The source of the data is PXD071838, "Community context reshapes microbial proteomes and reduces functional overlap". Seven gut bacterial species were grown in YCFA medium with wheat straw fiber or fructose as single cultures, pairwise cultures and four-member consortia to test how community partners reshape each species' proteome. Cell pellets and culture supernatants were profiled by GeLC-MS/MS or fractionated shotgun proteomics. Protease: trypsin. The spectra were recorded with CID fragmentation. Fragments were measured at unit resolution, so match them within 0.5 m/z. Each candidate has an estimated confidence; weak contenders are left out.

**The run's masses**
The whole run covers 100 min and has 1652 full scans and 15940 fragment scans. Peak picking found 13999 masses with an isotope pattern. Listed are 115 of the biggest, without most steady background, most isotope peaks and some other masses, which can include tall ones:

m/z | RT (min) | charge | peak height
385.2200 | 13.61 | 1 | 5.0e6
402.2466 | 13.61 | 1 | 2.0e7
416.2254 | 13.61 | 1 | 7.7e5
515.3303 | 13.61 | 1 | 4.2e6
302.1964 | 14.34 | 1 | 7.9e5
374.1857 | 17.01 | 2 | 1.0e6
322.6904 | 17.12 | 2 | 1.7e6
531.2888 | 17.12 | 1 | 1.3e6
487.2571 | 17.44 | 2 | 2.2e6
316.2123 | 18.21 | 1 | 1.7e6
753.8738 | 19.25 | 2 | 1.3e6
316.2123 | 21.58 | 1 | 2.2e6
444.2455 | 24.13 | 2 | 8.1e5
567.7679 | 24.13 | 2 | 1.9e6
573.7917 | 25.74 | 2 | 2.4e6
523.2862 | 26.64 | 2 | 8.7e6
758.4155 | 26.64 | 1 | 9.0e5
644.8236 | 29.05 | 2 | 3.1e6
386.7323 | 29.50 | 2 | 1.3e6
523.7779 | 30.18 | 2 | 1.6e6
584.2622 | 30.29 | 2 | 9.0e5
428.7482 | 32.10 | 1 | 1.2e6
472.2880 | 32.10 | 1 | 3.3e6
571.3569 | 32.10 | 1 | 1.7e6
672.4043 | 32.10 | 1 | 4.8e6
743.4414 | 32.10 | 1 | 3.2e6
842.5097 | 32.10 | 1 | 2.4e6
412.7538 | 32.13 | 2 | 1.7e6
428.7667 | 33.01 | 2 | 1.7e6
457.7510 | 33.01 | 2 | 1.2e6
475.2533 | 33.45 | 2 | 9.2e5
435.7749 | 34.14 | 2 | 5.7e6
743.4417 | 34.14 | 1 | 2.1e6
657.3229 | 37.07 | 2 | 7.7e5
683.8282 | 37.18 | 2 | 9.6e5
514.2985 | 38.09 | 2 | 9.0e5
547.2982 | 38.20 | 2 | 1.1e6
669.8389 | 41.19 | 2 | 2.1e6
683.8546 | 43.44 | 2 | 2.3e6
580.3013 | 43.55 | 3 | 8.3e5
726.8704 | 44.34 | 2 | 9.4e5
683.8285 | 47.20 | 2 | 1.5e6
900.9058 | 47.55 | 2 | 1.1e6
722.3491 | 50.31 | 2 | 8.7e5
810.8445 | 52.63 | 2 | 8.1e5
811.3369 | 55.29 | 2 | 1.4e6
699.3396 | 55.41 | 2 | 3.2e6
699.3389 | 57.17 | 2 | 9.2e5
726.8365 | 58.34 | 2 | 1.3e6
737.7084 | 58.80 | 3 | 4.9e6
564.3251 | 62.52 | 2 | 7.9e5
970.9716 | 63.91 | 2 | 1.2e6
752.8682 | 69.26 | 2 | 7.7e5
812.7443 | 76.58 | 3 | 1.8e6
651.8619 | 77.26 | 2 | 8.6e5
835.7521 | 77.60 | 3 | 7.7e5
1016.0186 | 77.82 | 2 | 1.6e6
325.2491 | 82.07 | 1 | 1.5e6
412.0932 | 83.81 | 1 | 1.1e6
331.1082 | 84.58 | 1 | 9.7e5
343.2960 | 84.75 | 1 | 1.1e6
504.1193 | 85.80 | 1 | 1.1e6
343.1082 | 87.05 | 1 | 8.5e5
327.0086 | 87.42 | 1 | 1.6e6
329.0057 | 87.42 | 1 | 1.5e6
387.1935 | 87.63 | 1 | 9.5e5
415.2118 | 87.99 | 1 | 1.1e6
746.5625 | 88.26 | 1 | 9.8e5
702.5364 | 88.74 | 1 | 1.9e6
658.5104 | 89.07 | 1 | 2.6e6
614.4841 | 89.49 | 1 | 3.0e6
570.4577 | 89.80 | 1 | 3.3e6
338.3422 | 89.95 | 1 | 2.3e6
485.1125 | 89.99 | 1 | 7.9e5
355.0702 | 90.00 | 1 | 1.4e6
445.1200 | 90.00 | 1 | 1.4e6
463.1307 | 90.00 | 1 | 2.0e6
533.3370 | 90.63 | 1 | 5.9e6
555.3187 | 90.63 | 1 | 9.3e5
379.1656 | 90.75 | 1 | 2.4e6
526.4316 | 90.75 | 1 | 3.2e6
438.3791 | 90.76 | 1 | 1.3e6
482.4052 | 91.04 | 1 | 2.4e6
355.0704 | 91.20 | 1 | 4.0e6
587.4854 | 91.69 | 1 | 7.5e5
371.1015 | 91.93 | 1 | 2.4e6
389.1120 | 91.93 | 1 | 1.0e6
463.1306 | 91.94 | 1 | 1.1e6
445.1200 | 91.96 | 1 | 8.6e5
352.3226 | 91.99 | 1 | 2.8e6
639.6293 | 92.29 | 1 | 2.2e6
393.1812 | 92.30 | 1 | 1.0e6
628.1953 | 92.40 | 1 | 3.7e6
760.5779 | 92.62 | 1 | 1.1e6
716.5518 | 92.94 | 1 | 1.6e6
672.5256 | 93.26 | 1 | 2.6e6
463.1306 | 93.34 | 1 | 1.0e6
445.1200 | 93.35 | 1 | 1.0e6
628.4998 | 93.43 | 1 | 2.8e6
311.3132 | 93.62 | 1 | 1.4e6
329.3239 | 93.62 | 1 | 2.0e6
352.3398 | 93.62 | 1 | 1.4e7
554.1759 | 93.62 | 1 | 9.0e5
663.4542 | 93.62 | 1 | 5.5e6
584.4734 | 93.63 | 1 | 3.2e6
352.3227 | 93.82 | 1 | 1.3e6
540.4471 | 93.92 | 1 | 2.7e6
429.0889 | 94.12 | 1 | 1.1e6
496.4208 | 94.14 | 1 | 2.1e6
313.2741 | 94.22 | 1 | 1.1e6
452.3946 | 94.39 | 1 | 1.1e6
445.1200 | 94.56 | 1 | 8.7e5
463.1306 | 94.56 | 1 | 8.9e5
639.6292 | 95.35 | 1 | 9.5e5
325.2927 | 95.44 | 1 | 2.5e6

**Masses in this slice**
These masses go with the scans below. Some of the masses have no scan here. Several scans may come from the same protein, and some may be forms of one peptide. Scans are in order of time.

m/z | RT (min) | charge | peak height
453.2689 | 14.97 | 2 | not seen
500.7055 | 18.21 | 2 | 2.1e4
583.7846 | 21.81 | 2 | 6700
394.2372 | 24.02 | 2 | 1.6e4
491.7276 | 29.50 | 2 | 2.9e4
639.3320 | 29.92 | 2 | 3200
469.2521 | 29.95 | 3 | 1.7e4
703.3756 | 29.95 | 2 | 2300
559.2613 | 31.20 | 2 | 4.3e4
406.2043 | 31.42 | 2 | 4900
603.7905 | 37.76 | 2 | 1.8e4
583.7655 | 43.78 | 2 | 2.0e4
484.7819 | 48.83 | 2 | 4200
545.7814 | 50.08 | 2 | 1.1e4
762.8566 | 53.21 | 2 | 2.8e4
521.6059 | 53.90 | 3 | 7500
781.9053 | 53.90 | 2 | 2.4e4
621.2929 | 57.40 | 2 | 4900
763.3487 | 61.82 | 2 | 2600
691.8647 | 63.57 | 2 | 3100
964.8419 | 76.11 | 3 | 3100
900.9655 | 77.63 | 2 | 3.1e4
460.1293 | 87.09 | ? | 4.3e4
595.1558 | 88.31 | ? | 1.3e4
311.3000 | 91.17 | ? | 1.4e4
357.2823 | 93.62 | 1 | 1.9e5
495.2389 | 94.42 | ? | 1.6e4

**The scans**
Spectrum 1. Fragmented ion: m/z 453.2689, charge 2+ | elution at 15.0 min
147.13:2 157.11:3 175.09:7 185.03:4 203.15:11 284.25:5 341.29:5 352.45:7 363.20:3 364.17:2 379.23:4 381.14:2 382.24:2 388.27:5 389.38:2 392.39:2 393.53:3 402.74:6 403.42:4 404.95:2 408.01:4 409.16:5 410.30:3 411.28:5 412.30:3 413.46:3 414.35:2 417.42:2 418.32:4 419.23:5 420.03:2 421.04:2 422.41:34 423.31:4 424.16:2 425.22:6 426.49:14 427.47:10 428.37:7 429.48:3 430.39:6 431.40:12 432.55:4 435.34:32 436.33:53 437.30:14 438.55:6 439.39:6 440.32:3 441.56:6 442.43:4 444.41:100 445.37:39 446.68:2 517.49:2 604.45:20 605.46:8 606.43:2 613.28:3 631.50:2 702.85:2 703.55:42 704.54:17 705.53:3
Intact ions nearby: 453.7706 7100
Identified fragments: 147.13 -> y_1 | 175.09 -> a_2 | 203.15 -> b_2 | 284.25 -> b_3-H2O | 388.27 -> y_3 | 444.41 -> prec-H2O++ | 517.49 -> y_4 | 604.45 -> y_5 | 605.46 -> y_5 isotope | 613.28 -> b_6-H2O | 703.55 -> y_6 | 704.54 -> y_6 isotope
First choice: TTVSELKK
Reliability: very strong
Other possibilities: n/a
Protein: ATP-dependent helicase/nuclease subunit A (addA, A0A1M5ZV60, Butyrivibrio fibrisolvens)

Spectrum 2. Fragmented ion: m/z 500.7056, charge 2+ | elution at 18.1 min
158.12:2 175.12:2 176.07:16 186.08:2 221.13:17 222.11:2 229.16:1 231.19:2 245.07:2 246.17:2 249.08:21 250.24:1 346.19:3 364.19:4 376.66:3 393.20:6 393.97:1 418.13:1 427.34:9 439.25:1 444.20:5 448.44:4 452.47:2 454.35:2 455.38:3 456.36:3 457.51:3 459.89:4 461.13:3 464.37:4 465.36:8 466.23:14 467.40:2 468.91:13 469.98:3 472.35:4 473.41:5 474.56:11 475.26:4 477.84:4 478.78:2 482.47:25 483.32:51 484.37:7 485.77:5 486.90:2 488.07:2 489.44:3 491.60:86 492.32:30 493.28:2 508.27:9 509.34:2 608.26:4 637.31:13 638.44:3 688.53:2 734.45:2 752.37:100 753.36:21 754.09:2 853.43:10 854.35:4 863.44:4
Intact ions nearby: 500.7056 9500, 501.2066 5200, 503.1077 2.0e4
Identified fragments: 158.12 -> y_1-NH3 | 175.12 -> y_1 | 221.13 -> a_2 | 231.19 -> b_2-H2O | 246.17 -> y_2 | 249.08 -> b_2 | 346.19 -> b_3-H2O | 364.19 -> b_3 | 376.66 -> y_6++ | 393.20 -> y_3 | 427.34 -> y_7++ | 475.26 -> b_4-H2O | 491.60 -> prec-H2O++ | 508.27 -> y_4 | 509.34 -> y_4 isotope | 608.26 -> b_5 | 637.31 -> y_5 | 638.44 -> y_5 isotope | 752.37 -> y_6 | 753.36 -> y_6 isotope | 853.43 -> y_7 | 854.35 -> y_7 isotope
First choice: FTDEDM[Oxidation]AR
Reliability: very strong
Other possibilities: n/a
Protein: ATP-dependent helicase/nuclease subunit A (addA, A0A1M5ZV60, Butyrivibrio fibrisolvens)

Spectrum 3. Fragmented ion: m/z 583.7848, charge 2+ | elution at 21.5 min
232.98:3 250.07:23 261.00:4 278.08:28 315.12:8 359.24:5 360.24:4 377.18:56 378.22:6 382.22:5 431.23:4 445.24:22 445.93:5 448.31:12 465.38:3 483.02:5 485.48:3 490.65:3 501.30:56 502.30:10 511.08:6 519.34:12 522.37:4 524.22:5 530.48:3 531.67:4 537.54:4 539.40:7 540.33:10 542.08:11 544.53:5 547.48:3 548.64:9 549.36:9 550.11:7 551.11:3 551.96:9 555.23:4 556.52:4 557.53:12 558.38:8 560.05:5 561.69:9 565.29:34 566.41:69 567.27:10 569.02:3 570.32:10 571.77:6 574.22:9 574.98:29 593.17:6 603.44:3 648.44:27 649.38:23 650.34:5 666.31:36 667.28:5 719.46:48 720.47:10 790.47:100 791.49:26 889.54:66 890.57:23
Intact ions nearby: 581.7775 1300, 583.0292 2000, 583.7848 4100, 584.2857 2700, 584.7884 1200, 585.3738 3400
Identified fragments: 250.07 -> a_2 | 278.08 -> b_2 | 359.24 -> b_3-H2O | 377.18 -> b_3 | 378.22 -> b_3 isotope | 431.23 -> b_4-NH3 | 445.24 -> y_9++ | 448.31 -> b_4 | 501.30 -> y_5 | 519.34 -> b_5 | 574.98 -> prec-H2O++ | 648.44 -> y_6 | 666.31 -> b_6 | 667.28 -> b_6 isotope | 719.46 -> y_7 | 720.47 -> y_7 isotope | 790.47 -> y_8 | 791.49 -> y_8 isotope | 889.54 -> y_9 | 890.57 -> y_9 isotope
First choice: NYVAAM[Oxidation]PAGTR
Reliability: very strong
Other possibilities: n/a
Protein: ATP-dependent helicase/nuclease subunit A (addA, A0A1M5ZV60, Butyrivibrio fibrisolvens)

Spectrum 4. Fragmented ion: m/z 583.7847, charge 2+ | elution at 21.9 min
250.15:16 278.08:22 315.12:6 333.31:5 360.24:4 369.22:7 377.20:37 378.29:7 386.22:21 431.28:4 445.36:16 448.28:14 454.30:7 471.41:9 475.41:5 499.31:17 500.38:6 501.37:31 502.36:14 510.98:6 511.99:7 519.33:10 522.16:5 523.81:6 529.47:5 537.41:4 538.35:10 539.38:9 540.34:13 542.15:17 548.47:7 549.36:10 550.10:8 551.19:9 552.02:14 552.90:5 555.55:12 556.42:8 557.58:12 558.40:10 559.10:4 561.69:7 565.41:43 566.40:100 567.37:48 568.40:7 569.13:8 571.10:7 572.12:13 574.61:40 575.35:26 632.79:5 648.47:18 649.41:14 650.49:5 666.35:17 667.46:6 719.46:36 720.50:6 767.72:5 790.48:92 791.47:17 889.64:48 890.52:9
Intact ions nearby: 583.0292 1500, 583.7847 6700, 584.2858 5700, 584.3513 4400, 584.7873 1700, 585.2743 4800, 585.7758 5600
Same precursor as scan 3 and at about the same time. Recurring here: that scan's b_5, b_6, y_5, y_6, y_7, y_8, y_9 and y_9++.
Identified fragments: 250.15 -> a_2 | 278.08 -> b_2 | 333.31 -> y_3 | 377.20 -> b_3 | 378.29 -> b_3 isotope | 431.28 -> b_4-NH3 | 445.36 -> y_9++ | 448.28 -> b_4 | 501.37 -> y_5 | 519.33 -> b_5 | 574.61 -> prec-H2O++ | 648.47 -> y_6 | 666.35 -> b_6 | 667.46 -> b_6 isotope | 719.46 -> y_7 | 720.50 -> y_7 isotope | 790.48 -> y_8 | 791.47 -> y_8 isotope | 889.64 -> y_9 | 890.52 -> y_9 isotope
First choice: NYVAAM[Oxidation]PAGTR
Reliability: very strong
Other possibilities: n/a
Protein: ATP-dependent helicase/nuclease subunit A (addA, A0A1M5ZV60, Butyrivibrio fibrisolvens)

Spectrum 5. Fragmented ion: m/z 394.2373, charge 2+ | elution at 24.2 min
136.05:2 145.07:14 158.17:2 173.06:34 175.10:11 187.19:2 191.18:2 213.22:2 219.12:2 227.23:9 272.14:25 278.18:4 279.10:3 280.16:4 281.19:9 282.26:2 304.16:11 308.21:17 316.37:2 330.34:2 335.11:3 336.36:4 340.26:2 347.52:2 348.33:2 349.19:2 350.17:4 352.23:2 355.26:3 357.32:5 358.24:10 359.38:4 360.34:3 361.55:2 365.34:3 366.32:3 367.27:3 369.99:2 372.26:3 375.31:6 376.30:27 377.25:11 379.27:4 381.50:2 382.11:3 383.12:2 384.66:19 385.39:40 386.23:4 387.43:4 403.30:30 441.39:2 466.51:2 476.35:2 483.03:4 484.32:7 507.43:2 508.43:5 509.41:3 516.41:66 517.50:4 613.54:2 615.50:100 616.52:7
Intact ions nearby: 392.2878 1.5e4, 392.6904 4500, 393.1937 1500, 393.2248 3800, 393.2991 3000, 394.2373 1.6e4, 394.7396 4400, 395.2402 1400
Identified fragments: 145.07 -> a_2 | 173.06 -> b_2 | 175.10 -> y_1 | 272.14 -> b_3 | 304.16 -> y_2 | 308.21 -> y_5++ | 367.27 -> b_4-H2O | 385.39 -> prec-H2O++ | 403.30 -> y_3 | 484.32 -> b_5 | 516.41 -> y_4 | 517.50 -> y_4 isotope | 615.50 -> y_5 | 616.52 -> y_5 isotope
First choice: TAVLVER
Reliability: very strong
Other possibilities: n/a
Protein: ATP-dependent helicase/nuclease subunit A (addA, A0A1M5ZV60, Butyrivibrio fibrisolvens)

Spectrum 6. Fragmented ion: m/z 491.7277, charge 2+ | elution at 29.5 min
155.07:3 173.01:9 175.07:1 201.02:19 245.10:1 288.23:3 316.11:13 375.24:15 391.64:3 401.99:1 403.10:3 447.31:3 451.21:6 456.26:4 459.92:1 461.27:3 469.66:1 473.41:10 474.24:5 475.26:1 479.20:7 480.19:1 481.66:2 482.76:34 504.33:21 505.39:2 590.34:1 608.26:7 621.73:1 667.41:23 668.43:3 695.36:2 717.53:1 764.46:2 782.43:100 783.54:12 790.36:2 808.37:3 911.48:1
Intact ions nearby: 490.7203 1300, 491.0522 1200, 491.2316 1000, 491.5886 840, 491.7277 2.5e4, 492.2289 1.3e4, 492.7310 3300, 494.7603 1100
Identified fragments: 173.01 -> a_2 | 201.02 -> b_2 | 316.11 -> b_3 | 375.24 -> y_3 | 391.64 -> y_6++ | 447.31 -> y_7-H2O++ | 451.21 -> a_4 | 456.26 -> y_7++ | 461.27 -> b_4-H2O | 479.20 -> b_4 | 480.19 -> b_4 isotope | 482.76 -> prec-H2O++ | 504.33 -> y_4 | 505.39 -> y_4 isotope | 608.26 -> b_5 | 667.41 -> y_5 | 668.43 -> y_5 isotope | 764.46 -> y_6-H2O | 782.43 -> y_6 | 783.54 -> y_6 isotope | 790.36 -> b_7-H2O | 808.37 -> b_7
First choice: AEDYESLR
Reliability: very strong
Other possibilities: n/a
Protein: ATP-dependent helicase/nuclease subunit A (addA, A0A1M5ZV60, Butyrivibrio fibrisolvens)

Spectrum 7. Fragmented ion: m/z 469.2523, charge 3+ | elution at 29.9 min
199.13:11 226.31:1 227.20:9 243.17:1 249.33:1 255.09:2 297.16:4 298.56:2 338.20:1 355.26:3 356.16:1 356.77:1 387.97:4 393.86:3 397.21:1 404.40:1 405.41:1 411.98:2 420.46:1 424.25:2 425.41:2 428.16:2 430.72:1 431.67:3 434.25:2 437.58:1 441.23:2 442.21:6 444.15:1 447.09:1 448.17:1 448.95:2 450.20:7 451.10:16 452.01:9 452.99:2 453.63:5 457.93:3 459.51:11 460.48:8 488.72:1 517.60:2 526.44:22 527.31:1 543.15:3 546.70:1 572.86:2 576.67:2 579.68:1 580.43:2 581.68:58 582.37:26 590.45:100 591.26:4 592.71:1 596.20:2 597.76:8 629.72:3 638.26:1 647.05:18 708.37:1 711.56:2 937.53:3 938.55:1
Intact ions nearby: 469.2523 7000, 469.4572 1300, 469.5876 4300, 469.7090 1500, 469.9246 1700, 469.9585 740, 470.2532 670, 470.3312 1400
Identified fragments: 199.13 -> a_2 | 227.20 -> b_2 | 355.26 -> b_3 | 451.10 -> b_4-H2O | 526.44 -> y_9++ | 581.68 -> y_10-H2O++ or y_10-NH3++ | 590.45 -> y_10++ | 647.05 -> y_11++ | 937.53 -> y_8 | 938.55 -> y_8 isotope
First choice: LLQNPEDAHLQK
Reliability: very strong
Other possibilities: n/a
Protein: ATP-dependent helicase/nuclease subunit A (addA, A0A1M5ZV60, Butyrivibrio fibrisolvens)

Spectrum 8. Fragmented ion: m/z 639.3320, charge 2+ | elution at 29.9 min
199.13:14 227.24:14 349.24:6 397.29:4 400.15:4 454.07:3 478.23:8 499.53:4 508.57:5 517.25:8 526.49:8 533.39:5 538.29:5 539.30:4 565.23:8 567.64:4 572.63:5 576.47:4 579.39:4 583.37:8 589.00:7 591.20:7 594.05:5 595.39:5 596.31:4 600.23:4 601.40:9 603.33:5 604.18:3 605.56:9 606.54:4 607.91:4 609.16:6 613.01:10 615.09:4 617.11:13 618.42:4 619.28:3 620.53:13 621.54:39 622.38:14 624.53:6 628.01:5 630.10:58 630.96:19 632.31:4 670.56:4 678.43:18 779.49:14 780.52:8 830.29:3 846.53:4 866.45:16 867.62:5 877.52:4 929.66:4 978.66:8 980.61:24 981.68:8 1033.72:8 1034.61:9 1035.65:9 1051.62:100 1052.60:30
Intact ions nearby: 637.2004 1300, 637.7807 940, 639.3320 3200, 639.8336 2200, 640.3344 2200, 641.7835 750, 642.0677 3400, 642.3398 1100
Identified fragments: 199.13 -> a_2 | 227.24 -> b_2 | 349.24 -> y_3 | 478.23 -> y_4 | 526.49 -> y_10++ | 583.37 -> b_6-NH3 | 630.10 -> prec-H2O++ | 678.43 -> y_6 | 779.49 -> y_7 | 780.52 -> y_7 isotope | 866.45 -> y_8 | 867.62 -> y_8 isotope | 929.66 -> b_9 | 980.61 -> y_9 | 981.68 -> y_9 isotope | 1034.61 -> y_10-NH3 | 1051.62 -> y_10 | 1052.60 -> y_10 isotope
First choice: IIANSTSLEDSK
Reliability: very strong
Other possibilities: n/a
Protein: ATP-dependent helicase/nuclease subunit A (addA, A0A1M5ZV60, Butyrivibrio fibrisolvens)

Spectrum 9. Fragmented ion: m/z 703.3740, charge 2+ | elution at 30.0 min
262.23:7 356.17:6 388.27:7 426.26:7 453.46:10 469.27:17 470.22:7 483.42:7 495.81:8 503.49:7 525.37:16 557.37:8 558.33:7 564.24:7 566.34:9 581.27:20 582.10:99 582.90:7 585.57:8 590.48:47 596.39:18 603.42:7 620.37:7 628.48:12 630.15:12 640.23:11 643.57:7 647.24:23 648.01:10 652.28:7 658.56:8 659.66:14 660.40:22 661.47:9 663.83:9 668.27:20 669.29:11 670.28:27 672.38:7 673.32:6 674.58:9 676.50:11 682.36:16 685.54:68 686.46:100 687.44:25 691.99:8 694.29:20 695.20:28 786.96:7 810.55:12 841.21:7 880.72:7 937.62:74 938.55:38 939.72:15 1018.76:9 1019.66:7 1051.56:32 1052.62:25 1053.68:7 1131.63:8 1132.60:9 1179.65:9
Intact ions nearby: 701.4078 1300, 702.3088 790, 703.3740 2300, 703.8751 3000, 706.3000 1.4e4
Identified fragments: 356.17 -> y_6++ | 388.27 -> y_3 | 469.27 -> b_4 | 470.22 -> b_4 isotope | 525.37 -> y_4 | 566.34 -> b_5 | 590.48 -> y_10++ | 596.39 -> y_5 | 810.55 -> b_7 | 937.62 -> y_8 | 938.55 -> y_8 isotope | 1018.76 -> b_9 | 1019.66 -> b_9 isotope | 1051.56 -> y_9 | 1052.62 -> y_9 isotope | 1131.63 -> b_10 | 1179.65 -> y_10
First choice: LLQNPEDAHLQK
Reliability: very strong
Other possibilities: n/a
Protein: ATP-dependent helicase/nuclease subunit A (addA, A0A1M5ZV60, Butyrivibrio fibrisolvens)

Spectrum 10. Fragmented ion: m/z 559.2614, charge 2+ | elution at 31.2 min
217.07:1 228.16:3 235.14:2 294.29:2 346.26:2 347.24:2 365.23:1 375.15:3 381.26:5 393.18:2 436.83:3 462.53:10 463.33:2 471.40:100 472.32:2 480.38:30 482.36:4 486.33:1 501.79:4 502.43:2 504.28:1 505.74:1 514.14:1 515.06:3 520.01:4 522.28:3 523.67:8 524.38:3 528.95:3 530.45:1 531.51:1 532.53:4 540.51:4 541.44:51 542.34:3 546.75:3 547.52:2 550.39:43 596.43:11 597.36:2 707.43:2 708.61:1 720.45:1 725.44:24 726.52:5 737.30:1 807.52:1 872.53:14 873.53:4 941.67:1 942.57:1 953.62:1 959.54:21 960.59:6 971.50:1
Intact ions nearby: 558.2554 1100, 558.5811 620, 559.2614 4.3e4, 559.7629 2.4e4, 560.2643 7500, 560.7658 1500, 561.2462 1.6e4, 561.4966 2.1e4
Identified fragments: 228.16 -> b_3-H2O | 294.29 -> y_2 | 375.15 -> b_4-H2O | 381.26 -> y_3 | 436.83 -> y_7++ | 471.40 -> y_8-H2O++ | 480.38 -> y_8++ | 482.36 -> y_4 | 522.28 -> b_5 | 550.39 -> prec-H2O++ | 596.43 -> y_5 | 597.36 -> y_5 isotope | 725.44 -> y_6 | 726.52 -> y_6 isotope | 872.53 -> y_7 | 873.53 -> y_7 isotope | 959.54 -> y_8 | 960.59 -> y_8 isotope | 971.50 -> b_9
First choice: ASSFENTSFK
Reliability: very strong
Other possibilities: n/a
Protein: ATP-dependent helicase/nuclease subunit A (addA, A0A1M5ZV60, Butyrivibrio fibrisolvens)

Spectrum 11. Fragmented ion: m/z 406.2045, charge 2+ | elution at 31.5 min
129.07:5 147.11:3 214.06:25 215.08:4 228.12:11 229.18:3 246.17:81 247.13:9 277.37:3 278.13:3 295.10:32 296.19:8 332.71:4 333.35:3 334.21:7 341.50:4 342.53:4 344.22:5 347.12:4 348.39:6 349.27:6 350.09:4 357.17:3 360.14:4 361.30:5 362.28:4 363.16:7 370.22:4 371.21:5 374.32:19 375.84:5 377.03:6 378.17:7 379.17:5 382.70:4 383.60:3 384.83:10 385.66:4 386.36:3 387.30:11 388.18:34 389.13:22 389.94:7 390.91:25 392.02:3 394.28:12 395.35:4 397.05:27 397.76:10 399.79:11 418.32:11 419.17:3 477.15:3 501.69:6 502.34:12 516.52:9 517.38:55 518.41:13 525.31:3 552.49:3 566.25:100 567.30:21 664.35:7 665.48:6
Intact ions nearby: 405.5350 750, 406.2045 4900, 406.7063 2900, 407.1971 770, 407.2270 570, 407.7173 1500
Identified fragments: 147.11 -> y_1 | 228.12 -> y_2-H2O | 246.17 -> y_2 | 295.10 -> b_2 | 344.22 -> y_3-NH3 | 361.30 -> y_3 | 394.28 -> b_3 | 395.35 -> b_3 isotope | 397.05 -> prec-H2O++ | 418.32 -> y_4 | 419.17 -> y_4 isotope | 517.38 -> y_5 | 518.41 -> y_5 isotope | 566.25 -> b_5 | 567.30 -> b_5 isotope | 664.35 -> y_6
First choice: FM[Oxidation]VGDVK
Reliability: very strong
Other possibilities: n/a
Protein: ATP-dependent helicase/nuclease subunit A (addA, A0A1M5ZV60, Butyrivibrio fibrisolvens)

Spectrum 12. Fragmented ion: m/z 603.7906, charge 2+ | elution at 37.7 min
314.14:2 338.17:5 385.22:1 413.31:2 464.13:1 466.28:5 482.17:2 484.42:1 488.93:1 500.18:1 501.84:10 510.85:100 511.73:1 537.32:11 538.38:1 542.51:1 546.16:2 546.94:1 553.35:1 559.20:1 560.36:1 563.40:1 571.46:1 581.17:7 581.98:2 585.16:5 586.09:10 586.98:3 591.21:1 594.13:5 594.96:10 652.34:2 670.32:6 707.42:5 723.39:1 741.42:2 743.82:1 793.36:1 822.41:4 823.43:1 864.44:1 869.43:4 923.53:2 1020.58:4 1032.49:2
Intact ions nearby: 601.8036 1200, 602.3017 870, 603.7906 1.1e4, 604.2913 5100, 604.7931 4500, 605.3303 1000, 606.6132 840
Identified fragments: 338.17 -> y_2 | 466.28 -> y_3 | 482.17 -> b_5-H2O | 501.84 -> y_9-H2O++ | 510.85 -> y_9++ | 537.32 -> y_4 | 538.38 -> y_4 isotope | 581.17 -> b_6-H2O | 581.98 -> b_6-H2O isotope | 594.96 -> prec-H2O++ | 652.34 -> b_7-H2O | 670.32 -> b_7 | 707.42 -> y_6 | 741.42 -> b_8 | 822.41 -> y_7 | 823.43 -> y_7 isotope | 869.43 -> b_9 | 923.53 -> y_8 | 1020.58 -> y_9 | 1032.49 -> b_10
First choice: DAPTDVAAQYR
Reliability: very strong
Other possibilities: n/a
Protein: ATP-dependent helicase/nuclease subunit A (addA, A0A1M5ZV60, Butyrivibrio fibrisolvens)

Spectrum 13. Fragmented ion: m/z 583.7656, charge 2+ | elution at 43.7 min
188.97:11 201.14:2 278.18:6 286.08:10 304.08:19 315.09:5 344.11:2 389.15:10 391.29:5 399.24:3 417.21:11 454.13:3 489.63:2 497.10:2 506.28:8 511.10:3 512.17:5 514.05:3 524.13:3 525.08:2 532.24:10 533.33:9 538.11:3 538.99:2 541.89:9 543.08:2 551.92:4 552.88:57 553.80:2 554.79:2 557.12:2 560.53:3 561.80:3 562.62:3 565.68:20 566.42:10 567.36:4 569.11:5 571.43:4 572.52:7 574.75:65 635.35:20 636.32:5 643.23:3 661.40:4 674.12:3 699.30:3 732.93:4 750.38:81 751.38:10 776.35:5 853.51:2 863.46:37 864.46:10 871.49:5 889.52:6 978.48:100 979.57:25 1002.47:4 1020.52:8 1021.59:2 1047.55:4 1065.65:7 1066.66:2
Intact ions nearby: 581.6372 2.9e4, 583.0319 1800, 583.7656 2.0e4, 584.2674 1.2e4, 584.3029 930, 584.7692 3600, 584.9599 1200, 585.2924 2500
Identified fragments: 188.97 -> b_2 | 278.18 -> y_2 | 286.08 -> b_3-H2O | 304.08 -> b_3 | 389.15 -> a_4 | 391.29 -> y_3 | 399.24 -> b_4-H2O | 417.21 -> b_4 | 506.28 -> y_4 | 532.24 -> b_5 | 574.75 -> prec-H2O++ | 635.35 -> y_5 | 636.32 -> y_5 isotope | 643.23 -> b_6-H2O | 661.40 -> b_6 | 750.38 -> y_6 | 751.38 -> y_6 isotope | 776.35 -> b_7 | 863.46 -> y_7 | 864.46 -> y_7 isotope | 871.49 -> b_8-H2O | 889.52 -> b_8 | 978.48 -> y_8 | 979.57 -> y_8 isotope | 1002.47 -> b_9-H2O | 1020.52 -> b_9 | 1021.59 -> b_9 isotope | 1047.55 -> y_9-H2O | 1065.65 -> y_9 | 1066.66 -> y_9 isotope
First choice: TSDLDEDLMK
Reliability: very strong
Other possibilities: n/a
Protein: ATP-dependent helicase/nuclease subunit A (addA, A0A1M5ZV60, Butyrivibrio fibrisolvens)

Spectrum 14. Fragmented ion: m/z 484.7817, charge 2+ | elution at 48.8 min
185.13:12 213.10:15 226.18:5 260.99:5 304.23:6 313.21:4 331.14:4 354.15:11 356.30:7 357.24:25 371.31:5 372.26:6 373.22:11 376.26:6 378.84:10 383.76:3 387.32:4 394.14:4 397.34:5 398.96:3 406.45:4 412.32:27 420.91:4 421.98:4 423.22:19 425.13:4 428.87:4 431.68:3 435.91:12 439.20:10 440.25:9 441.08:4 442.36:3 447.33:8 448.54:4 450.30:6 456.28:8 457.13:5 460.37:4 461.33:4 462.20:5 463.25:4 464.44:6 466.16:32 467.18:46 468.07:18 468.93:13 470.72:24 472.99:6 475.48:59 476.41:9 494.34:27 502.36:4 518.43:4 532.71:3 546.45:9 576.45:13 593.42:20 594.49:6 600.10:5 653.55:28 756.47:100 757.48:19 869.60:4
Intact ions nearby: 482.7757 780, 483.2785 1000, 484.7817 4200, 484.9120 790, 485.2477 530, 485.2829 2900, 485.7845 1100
Identified fragments: 185.13 -> a_2 | 213.10 -> b_2 | 376.26 -> b_3 | 378.84 -> y_6++ | 423.22 -> y_3 | 475.48 -> b_4 | 476.41 -> b_4 isotope | 494.34 -> y_4 | 546.45 -> b_5 | 576.45 -> y_5-NH3 | 593.42 -> y_5 | 594.49 -> y_5 isotope | 756.47 -> y_6 | 757.48 -> y_6 isotope | 869.60 -> y_7
First choice: VLYVAFTR
Reliability: very strong
Other possibilities: n/a
Protein: ATP-dependent helicase/nuclease subunit A (addA, A0A1M5ZV60, Butyrivibrio fibrisolvens)

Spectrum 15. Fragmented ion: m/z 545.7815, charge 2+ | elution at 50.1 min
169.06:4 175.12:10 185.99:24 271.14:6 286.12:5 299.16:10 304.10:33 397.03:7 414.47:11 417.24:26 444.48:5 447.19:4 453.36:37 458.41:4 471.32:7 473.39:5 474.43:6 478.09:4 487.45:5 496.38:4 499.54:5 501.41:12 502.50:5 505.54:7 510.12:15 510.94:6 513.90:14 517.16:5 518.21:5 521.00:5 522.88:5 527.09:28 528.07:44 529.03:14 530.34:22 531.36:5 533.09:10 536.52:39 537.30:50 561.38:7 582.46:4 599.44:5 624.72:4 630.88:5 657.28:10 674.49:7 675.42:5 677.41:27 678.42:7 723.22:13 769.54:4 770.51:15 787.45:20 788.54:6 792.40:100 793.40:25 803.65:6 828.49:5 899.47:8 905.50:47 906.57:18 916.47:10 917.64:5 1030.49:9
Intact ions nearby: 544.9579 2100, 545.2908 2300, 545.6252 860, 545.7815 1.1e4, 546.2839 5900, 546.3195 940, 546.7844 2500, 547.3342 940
Identified fragments: 169.06 -> b_2-NH3 | 175.12 -> y_1 | 185.99 -> b_2 | 271.14 -> a_3 | 286.12 -> y_2-H2O | 299.16 -> b_3 | 304.10 -> y_2 | 417.24 -> y_3 | 453.36 -> y_7++ | 501.41 -> y_8-H2O++ | 530.34 -> y_4 | 531.36 -> y_4 isotope | 536.52 -> prec-H2O++ | 561.38 -> b_5 | 657.28 -> b_6-NH3 | 677.41 -> y_5 | 678.42 -> y_5 isotope | 769.54 -> b_7-H2O | 787.45 -> b_7 | 788.54 -> b_7 isotope | 792.40 -> y_6 | 793.40 -> y_6 isotope | 899.47 -> b_8-NH3 | 905.50 -> y_7 | 906.57 -> y_7 isotope | 916.47 -> b_8 | 917.64 -> b_8 isotope
First choice: ANIDM[Oxidation]LLER
Reliability: very strong
Other possibilities: n/a
Protein: ATP-dependent helicase/nuclease subunit A (addA, A0A1M5ZV60, Butyrivibrio fibrisolvens)

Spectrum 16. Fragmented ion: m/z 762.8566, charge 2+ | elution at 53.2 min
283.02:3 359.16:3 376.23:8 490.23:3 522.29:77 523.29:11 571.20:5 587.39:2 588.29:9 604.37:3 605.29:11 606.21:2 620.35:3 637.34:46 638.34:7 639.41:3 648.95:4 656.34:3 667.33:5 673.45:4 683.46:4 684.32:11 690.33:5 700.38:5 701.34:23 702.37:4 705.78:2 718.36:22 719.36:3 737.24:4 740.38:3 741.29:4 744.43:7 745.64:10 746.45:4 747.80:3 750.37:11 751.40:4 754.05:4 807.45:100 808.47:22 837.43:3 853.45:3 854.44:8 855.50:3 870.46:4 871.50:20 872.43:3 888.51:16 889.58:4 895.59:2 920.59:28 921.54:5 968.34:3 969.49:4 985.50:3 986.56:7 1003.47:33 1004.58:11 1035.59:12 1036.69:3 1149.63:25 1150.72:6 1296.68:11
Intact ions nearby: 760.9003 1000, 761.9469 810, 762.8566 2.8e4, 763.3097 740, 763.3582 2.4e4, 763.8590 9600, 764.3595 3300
Identified fragments: 359.16 -> b_3-NH3 | 376.23 -> b_3 | 490.23 -> b_4 | 522.29 -> y_4 | 523.29 -> y_4 isotope | 587.39 -> b_5-H2O | 588.29 -> b_5-NH3 | 605.29 -> b_5 | 606.21 -> b_5 isotope | 620.35 -> y_5-NH3 | 637.34 -> y_5 | 638.34 -> y_5 isotope | 648.95 -> y_11++ | 690.33 -> a_6 | 700.38 -> b_6-H2O | 701.34 -> b_6-NH3 | 702.37 -> b_6-NH3 isotope | 718.36 -> b_6 | 719.36 -> b_6 isotope | 750.37 -> y_6 | 751.40 -> y_6 isotope | 754.05 -> prec-H2O++ | 807.45 -> y_7 | 808.47 -> y_7 isotope | 870.46 -> b_8-H2O | 871.50 -> b_8-NH3 | 872.43 -> b_8-NH3 isotope | 888.51 -> b_8 | 889.58 -> b_8 isotope | 920.59 -> y_8 | 921.54 -> y_8 isotope | 985.50 -> b_9-H2O | 986.56 -> b_9-NH3 | 1003.47 -> b_9 | 1004.58 -> b_9 isotope | 1035.59 -> y_9 | 1036.69 -> y_9 isotope | 1149.63 -> y_10 | 1150.72 -> y_10 isotope | 1296.68 -> y_11
First choice: NNFNDIGLDPSYR
Reliability: very strong
Other possibilities: n/a
Protein: ATP-dependent helicase/nuclease subunit A (addA, A0A1M5ZV60, Butyrivibrio fibrisolvens)

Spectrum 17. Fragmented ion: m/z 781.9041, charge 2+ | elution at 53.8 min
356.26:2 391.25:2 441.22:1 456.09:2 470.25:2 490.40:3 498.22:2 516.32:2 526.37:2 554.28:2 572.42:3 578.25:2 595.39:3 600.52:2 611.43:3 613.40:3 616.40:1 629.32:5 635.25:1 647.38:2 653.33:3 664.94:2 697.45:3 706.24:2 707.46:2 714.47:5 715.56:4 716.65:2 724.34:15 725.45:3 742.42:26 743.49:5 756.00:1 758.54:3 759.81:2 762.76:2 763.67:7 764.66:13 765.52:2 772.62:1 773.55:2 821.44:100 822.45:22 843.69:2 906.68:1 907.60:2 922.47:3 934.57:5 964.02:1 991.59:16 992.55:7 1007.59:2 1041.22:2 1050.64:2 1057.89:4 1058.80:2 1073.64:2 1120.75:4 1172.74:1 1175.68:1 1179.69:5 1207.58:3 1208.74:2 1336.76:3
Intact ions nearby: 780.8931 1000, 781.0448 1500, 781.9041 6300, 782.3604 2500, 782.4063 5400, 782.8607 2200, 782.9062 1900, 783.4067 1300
Identified fragments: 391.25 -> y_3 | 490.40 -> y_4 | 554.28 -> b_5-H2O | 572.42 -> b_5 | 611.43 -> b_6-H2O | 629.32 -> b_6 | 653.33 -> y_5 | 707.46 -> y_6-NH3 | 714.47 -> a_7 | 724.34 -> y_6 | 742.42 -> b_7 | 743.49 -> b_7 isotope | 821.44 -> y_7 | 822.45 -> y_7 isotope | 934.57 -> y_8 | 991.59 -> y_9 | 992.55 -> y_9 isotope | 1073.64 -> b_10 | 1120.75 -> y_10 | 1207.58 -> y_11 | 1208.74 -> y_11 isotope | 1336.76 -> y_12
First choice: ILESEGIPAYVESR
Reliability: very strong
Other possibilities: n/a
Protein: ATP-dependent helicase/nuclease subunit A (addA, A0A1M5ZV60, Butyrivibrio fibrisolvens)

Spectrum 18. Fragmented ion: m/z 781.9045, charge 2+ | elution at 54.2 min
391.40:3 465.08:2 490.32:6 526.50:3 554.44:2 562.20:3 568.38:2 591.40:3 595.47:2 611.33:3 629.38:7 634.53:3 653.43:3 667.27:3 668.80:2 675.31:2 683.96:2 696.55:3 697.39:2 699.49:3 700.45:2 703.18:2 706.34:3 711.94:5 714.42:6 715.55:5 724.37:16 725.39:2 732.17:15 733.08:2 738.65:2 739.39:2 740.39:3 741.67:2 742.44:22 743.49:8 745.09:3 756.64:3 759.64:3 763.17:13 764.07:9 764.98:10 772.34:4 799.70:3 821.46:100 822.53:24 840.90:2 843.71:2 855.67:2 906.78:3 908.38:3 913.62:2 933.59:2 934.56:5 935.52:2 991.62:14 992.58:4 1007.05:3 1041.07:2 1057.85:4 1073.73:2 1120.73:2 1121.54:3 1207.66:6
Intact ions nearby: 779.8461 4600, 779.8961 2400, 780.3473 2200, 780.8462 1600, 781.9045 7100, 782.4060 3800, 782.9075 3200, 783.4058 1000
The same precursor as scan 17 and at about the same time. The peaks in common include that scan's b_10, y_4, y_5, y_6, y_7, y_8, y_9 and y_11.
Identified fragments: 490.32 -> y_4 | 611.33 -> b_6-H2O | 629.38 -> b_6 | 653.43 -> y_5 | 714.42 -> a_7 | 724.37 -> y_6 | 742.44 -> b_7 | 743.49 -> b_7 isotope | 821.46 -> y_7 | 822.53 -> y_7 isotope | 934.56 -> y_8 | 935.52 -> y_8 isotope | 991.62 -> y_9 | 992.58 -> y_9 isotope | 1073.73 -> b_10 | 1207.66 -> y_11
First choice: ILESEGIPAYVESR
Reliability: very strong
Other possibilities: n/a
Protein: ATP-dependent helicase/nuclease subunit A (addA, A0A1M5ZV60, Butyrivibrio fibrisolvens)

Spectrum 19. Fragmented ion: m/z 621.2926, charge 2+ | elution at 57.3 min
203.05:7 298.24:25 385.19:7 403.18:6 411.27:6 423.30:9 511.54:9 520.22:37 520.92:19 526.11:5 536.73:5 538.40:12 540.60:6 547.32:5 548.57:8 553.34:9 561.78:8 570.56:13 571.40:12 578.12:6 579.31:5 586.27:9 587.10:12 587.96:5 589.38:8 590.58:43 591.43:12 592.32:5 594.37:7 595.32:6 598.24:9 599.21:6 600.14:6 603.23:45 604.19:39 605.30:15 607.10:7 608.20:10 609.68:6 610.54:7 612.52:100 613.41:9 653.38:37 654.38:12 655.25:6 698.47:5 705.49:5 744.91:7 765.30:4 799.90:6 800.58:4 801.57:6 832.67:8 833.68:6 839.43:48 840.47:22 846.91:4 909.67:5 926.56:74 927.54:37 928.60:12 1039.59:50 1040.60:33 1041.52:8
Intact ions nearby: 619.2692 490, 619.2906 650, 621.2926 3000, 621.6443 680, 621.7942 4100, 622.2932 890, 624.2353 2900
Identified fragments: 203.05 -> b_2 | 298.24 -> b_3-H2O | 403.18 -> b_4 | 423.30 -> y_3 | 511.54 -> y_8-H2O++ | 520.22 -> y_8++ | 538.40 -> y_4 | 589.38 -> b_5 | 612.52 -> prec-H2O++ | 653.38 -> y_5 | 654.38 -> y_5 isotope | 801.57 -> b_7-H2O | 839.43 -> y_6 | 840.47 -> y_6 isotope | 926.56 -> y_7 | 927.54 -> y_7 isotope | 1039.59 -> y_8 | 1040.60 -> y_8 isotope
First choice: TTLSWDDTFR
Reliability: very strong
Other possibilities: n/a
Protein: ATP-dependent helicase/nuclease subunit A (addA, A0A1M5ZV60, Butyrivibrio fibrisolvens)

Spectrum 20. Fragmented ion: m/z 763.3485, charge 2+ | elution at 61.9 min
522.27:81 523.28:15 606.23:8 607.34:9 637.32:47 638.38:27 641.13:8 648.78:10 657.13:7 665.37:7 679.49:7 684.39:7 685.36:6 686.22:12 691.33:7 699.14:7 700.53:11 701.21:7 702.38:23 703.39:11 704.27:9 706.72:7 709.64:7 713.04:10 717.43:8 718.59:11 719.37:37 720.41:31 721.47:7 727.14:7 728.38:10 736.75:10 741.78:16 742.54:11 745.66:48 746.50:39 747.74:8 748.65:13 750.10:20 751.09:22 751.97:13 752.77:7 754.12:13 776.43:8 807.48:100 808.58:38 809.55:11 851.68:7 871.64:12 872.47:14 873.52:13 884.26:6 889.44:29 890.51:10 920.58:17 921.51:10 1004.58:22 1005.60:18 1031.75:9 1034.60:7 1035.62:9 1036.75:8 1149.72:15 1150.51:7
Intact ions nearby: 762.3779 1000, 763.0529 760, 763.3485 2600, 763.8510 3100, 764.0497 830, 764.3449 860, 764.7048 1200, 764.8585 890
Against scan 16, the neutral mass is about 0.98 Da heavier. The peaks in common include scan 16's y_4, y_5, y_7, y_8, y_9 and y_10.
Identified fragments: 522.27 -> y_4 | 523.28 -> y_4 isotope | 606.23 -> b_5 | 637.32 -> y_5 | 691.33 -> a_6 | 702.38 -> b_6-NH3 | 703.39 -> b_6-NH3 isotope | 719.37 -> b_6 | 776.43 -> b_7 | 807.48 -> y_7 | 808.58 -> y_7 isotope | 872.47 -> b_8-NH3 | 889.44 -> b_8 | 890.51 -> b_8 isotope | 920.58 -> y_8 | 921.51 -> y_8 isotope | 1004.58 -> b_9 | 1005.60 -> b_9 isotope | 1035.62 -> y_9 | 1036.75 -> y_9 isotope | 1149.72 -> y_10
First choice: NN[Deamidated]FNDIGLDPSYR
Reliability: weak
Other possibilities: N[Deamidated]NFNDIGLDPSYR (weak)
These differ only in where the modification sits.
Protein: ATP-dependent helicase/nuclease subunit A (addA, A0A1M5ZV60, Butyrivibrio fibrisolvens)

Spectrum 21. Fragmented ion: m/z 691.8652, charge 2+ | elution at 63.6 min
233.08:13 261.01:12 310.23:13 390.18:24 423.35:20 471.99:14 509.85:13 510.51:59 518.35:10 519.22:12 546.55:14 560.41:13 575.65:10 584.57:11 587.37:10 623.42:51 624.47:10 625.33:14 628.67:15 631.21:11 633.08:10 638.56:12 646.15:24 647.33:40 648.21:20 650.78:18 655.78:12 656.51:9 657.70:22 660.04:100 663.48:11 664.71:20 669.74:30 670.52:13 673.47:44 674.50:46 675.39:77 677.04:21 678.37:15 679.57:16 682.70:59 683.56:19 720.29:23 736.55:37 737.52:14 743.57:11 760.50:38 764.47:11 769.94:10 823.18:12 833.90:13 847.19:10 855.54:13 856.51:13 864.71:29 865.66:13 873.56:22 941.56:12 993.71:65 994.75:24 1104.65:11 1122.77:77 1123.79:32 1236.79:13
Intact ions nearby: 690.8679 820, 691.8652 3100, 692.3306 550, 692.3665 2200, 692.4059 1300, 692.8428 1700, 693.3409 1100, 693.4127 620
Identified fragments: 310.23 -> y_2 | 390.18 -> b_3 | 423.35 -> y_3 | 510.51 -> y_4 | 519.22 -> b_4 | 623.42 -> y_5 | 624.47 -> y_5 isotope | 647.33 -> b_5 | 648.21 -> b_5 isotope | 682.70 -> prec-H2O++ | 736.55 -> y_6 | 737.52 -> y_6 isotope | 760.50 -> b_6 | 855.54 -> b_7-H2O | 856.51 -> b_7-NH3 | 864.71 -> y_7 | 865.66 -> y_7 isotope | 873.56 -> b_7 | 993.71 -> y_8 | 994.75 -> y_8 isotope | 1122.77 -> y_9 | 1123.79 -> y_9 isotope | 1236.79 -> b_10
First choice: M[Oxidation]LEEQILSLYK
Reliability: very strong
Other possibilities: n/a
Protein: ATP-dependent helicase/nuclease subunit A (addA, A0A1M5ZV60, Butyrivibrio fibrisolvens)

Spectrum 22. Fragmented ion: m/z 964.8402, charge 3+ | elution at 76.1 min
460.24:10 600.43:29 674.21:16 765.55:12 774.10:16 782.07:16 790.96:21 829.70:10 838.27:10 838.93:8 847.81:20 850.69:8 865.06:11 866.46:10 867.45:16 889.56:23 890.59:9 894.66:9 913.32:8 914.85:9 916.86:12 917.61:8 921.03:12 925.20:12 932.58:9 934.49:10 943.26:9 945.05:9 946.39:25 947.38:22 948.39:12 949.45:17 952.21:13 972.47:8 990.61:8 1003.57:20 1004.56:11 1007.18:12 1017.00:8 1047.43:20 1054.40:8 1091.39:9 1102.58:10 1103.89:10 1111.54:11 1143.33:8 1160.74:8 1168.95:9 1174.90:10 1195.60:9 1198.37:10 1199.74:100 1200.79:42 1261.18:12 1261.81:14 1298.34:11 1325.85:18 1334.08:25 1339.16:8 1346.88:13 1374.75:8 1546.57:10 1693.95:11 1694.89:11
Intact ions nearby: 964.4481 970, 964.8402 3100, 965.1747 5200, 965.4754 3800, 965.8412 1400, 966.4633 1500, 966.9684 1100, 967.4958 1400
Identified fragments: 460.24 -> y_4 | 600.43 -> b_6 | 674.21 -> y_12++ | 774.10 -> b_15++ | 847.81 -> b_16++ | 925.20 -> y_17++ | 1003.57 -> y_9 | 1004.56 -> y_9 isotope | 1047.43 -> y_19++ | 1102.58 -> y_10 | 1103.89 -> y_20++ | 1160.74 -> b_22++ | 1199.74 -> y_11 | 1200.79 -> y_11 isotope | 1298.34 -> y_24++ | 1334.08 -> y_25++ | 1346.88 -> y_12 | 1374.75 -> b_13 | 1693.95 -> b_16 | 1694.89 -> b_16 isotope
First choice: IIANSTSLEDSKDTAFPVTDTIIELAK
Reliability: very strong
Other possibilities: n/a
Protein: ATP-dependent helicase/nuclease subunit A (addA, A0A1M5ZV60, Butyrivibrio fibrisolvens)

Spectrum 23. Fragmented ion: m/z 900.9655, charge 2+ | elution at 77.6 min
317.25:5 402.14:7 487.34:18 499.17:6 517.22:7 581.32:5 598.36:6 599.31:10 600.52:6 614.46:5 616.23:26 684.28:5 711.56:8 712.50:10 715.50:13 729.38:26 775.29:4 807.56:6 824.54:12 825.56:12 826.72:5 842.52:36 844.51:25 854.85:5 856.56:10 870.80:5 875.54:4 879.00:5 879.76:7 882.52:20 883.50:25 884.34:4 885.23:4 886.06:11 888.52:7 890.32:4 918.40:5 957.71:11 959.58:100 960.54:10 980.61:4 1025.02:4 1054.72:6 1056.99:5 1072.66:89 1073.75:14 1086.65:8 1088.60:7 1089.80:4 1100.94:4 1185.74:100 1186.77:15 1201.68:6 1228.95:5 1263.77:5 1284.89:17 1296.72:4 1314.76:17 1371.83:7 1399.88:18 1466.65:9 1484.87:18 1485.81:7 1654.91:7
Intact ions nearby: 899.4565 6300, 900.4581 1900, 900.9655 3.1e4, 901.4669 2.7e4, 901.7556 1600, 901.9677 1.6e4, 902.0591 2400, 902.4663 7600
Identified fragments: 317.25 -> y_3 | 402.14 -> b_4 | 487.34 -> y_5 | 499.17 -> b_5-H2O | 517.22 -> b_5 | 598.36 -> b_6-H2O | 599.31 -> b_6-NH3 | 600.52 -> y_6 | 616.23 -> b_6 | 712.50 -> b_7-NH3 | 715.50 -> y_7 | 729.38 -> b_7 | 824.54 -> b_8-H2O | 842.52 -> b_8 | 844.51 -> y_8 | 957.71 -> b_9 | 959.58 -> y_9 | 960.54 -> y_9 isotope | 1054.72 -> y_10-H2O | 1072.66 -> y_10 | 1073.75 -> y_10 isotope | 1086.65 -> b_10 | 1185.74 -> y_11 | 1186.77 -> y_11 isotope | 1201.68 -> b_11 | 1284.89 -> y_12 | 1296.72 -> b_12-H2O | 1314.76 -> b_12 | 1371.83 -> b_13 | 1399.88 -> y_13 | 1466.65 -> b_14-H2O | 1484.87 -> b_14 | 1485.81 -> b_14 isotope | 1654.91 -> b_16
First choice: DTNADVLLDEDLGIGLK
Reliability: very strong
Other possibilities: n/a
Protein: ATP-dependent helicase/nuclease subunit A (addA, A0A1M5ZV60, Butyrivibrio fibrisolvens)

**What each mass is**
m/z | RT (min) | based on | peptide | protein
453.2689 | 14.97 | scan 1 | TTVSELKK | addA
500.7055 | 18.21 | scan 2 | FTDEDM[Oxidation]AR | addA
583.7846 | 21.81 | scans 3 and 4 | NYVAAM[Oxidation]PAGTR | addA
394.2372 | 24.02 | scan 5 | TAVLVER | addA
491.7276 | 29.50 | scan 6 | AEDYESLR | addA
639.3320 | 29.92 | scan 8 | IIANSTSLEDSK | addA
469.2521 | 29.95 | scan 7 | LLQNPEDAHLQK | addA
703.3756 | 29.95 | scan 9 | LLQNPEDAHLQK | addA
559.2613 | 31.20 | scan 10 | ASSFENTSFK | addA
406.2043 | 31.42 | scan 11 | FM[Oxidation]VGDVK | addA
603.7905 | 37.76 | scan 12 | DAPTDVAAQYR | addA
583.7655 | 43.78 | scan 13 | TSDLDEDLMK | addA
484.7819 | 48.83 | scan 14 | VLYVAFTR | addA
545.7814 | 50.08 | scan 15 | ANIDM[Oxidation]LLER | addA
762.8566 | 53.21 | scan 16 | NNFNDIGLDPSYR | addA
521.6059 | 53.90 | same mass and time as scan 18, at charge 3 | ILESEGIPAYVESR | addA
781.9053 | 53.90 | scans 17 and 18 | ILESEGIPAYVESR | addA
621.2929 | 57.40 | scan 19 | TTLSWDDTFR | addA
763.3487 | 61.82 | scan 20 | NN[Deamidated]FNDIGLDPSYR (site uncertain) | addA
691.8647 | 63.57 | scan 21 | M[Oxidation]LEEQILSLYK | addA
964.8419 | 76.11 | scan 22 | IIANSTSLEDSKDTAFPVTDTIIELAK | addA
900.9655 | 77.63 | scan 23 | DTNADVLLDEDLGIGLK | addA
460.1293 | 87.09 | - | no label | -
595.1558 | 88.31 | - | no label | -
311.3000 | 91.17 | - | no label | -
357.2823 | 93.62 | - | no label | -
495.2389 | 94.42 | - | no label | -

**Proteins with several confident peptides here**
- Scans 1, 2, 3, 4, 5, 6, 7, 8, 9, 10, 11, 12, 13, 14, 15, 16, 17, 18, 19, 20, 21, 22 and 23: 19 peptides of ATP-dependent helicase/nuclease subunit A (addA, A0A1M5ZV60, Butyrivibrio fibrisolvens). These scans cover residues 32-38, 83-94, 117-129, 174-184, 267-274, 385-395, 431-437, 620-629, 631-644, 683-690, 720-746, 782-792, 795-813, 874-890, 923-930, 1066-1075 and 1097-1104 of its 1311 residues.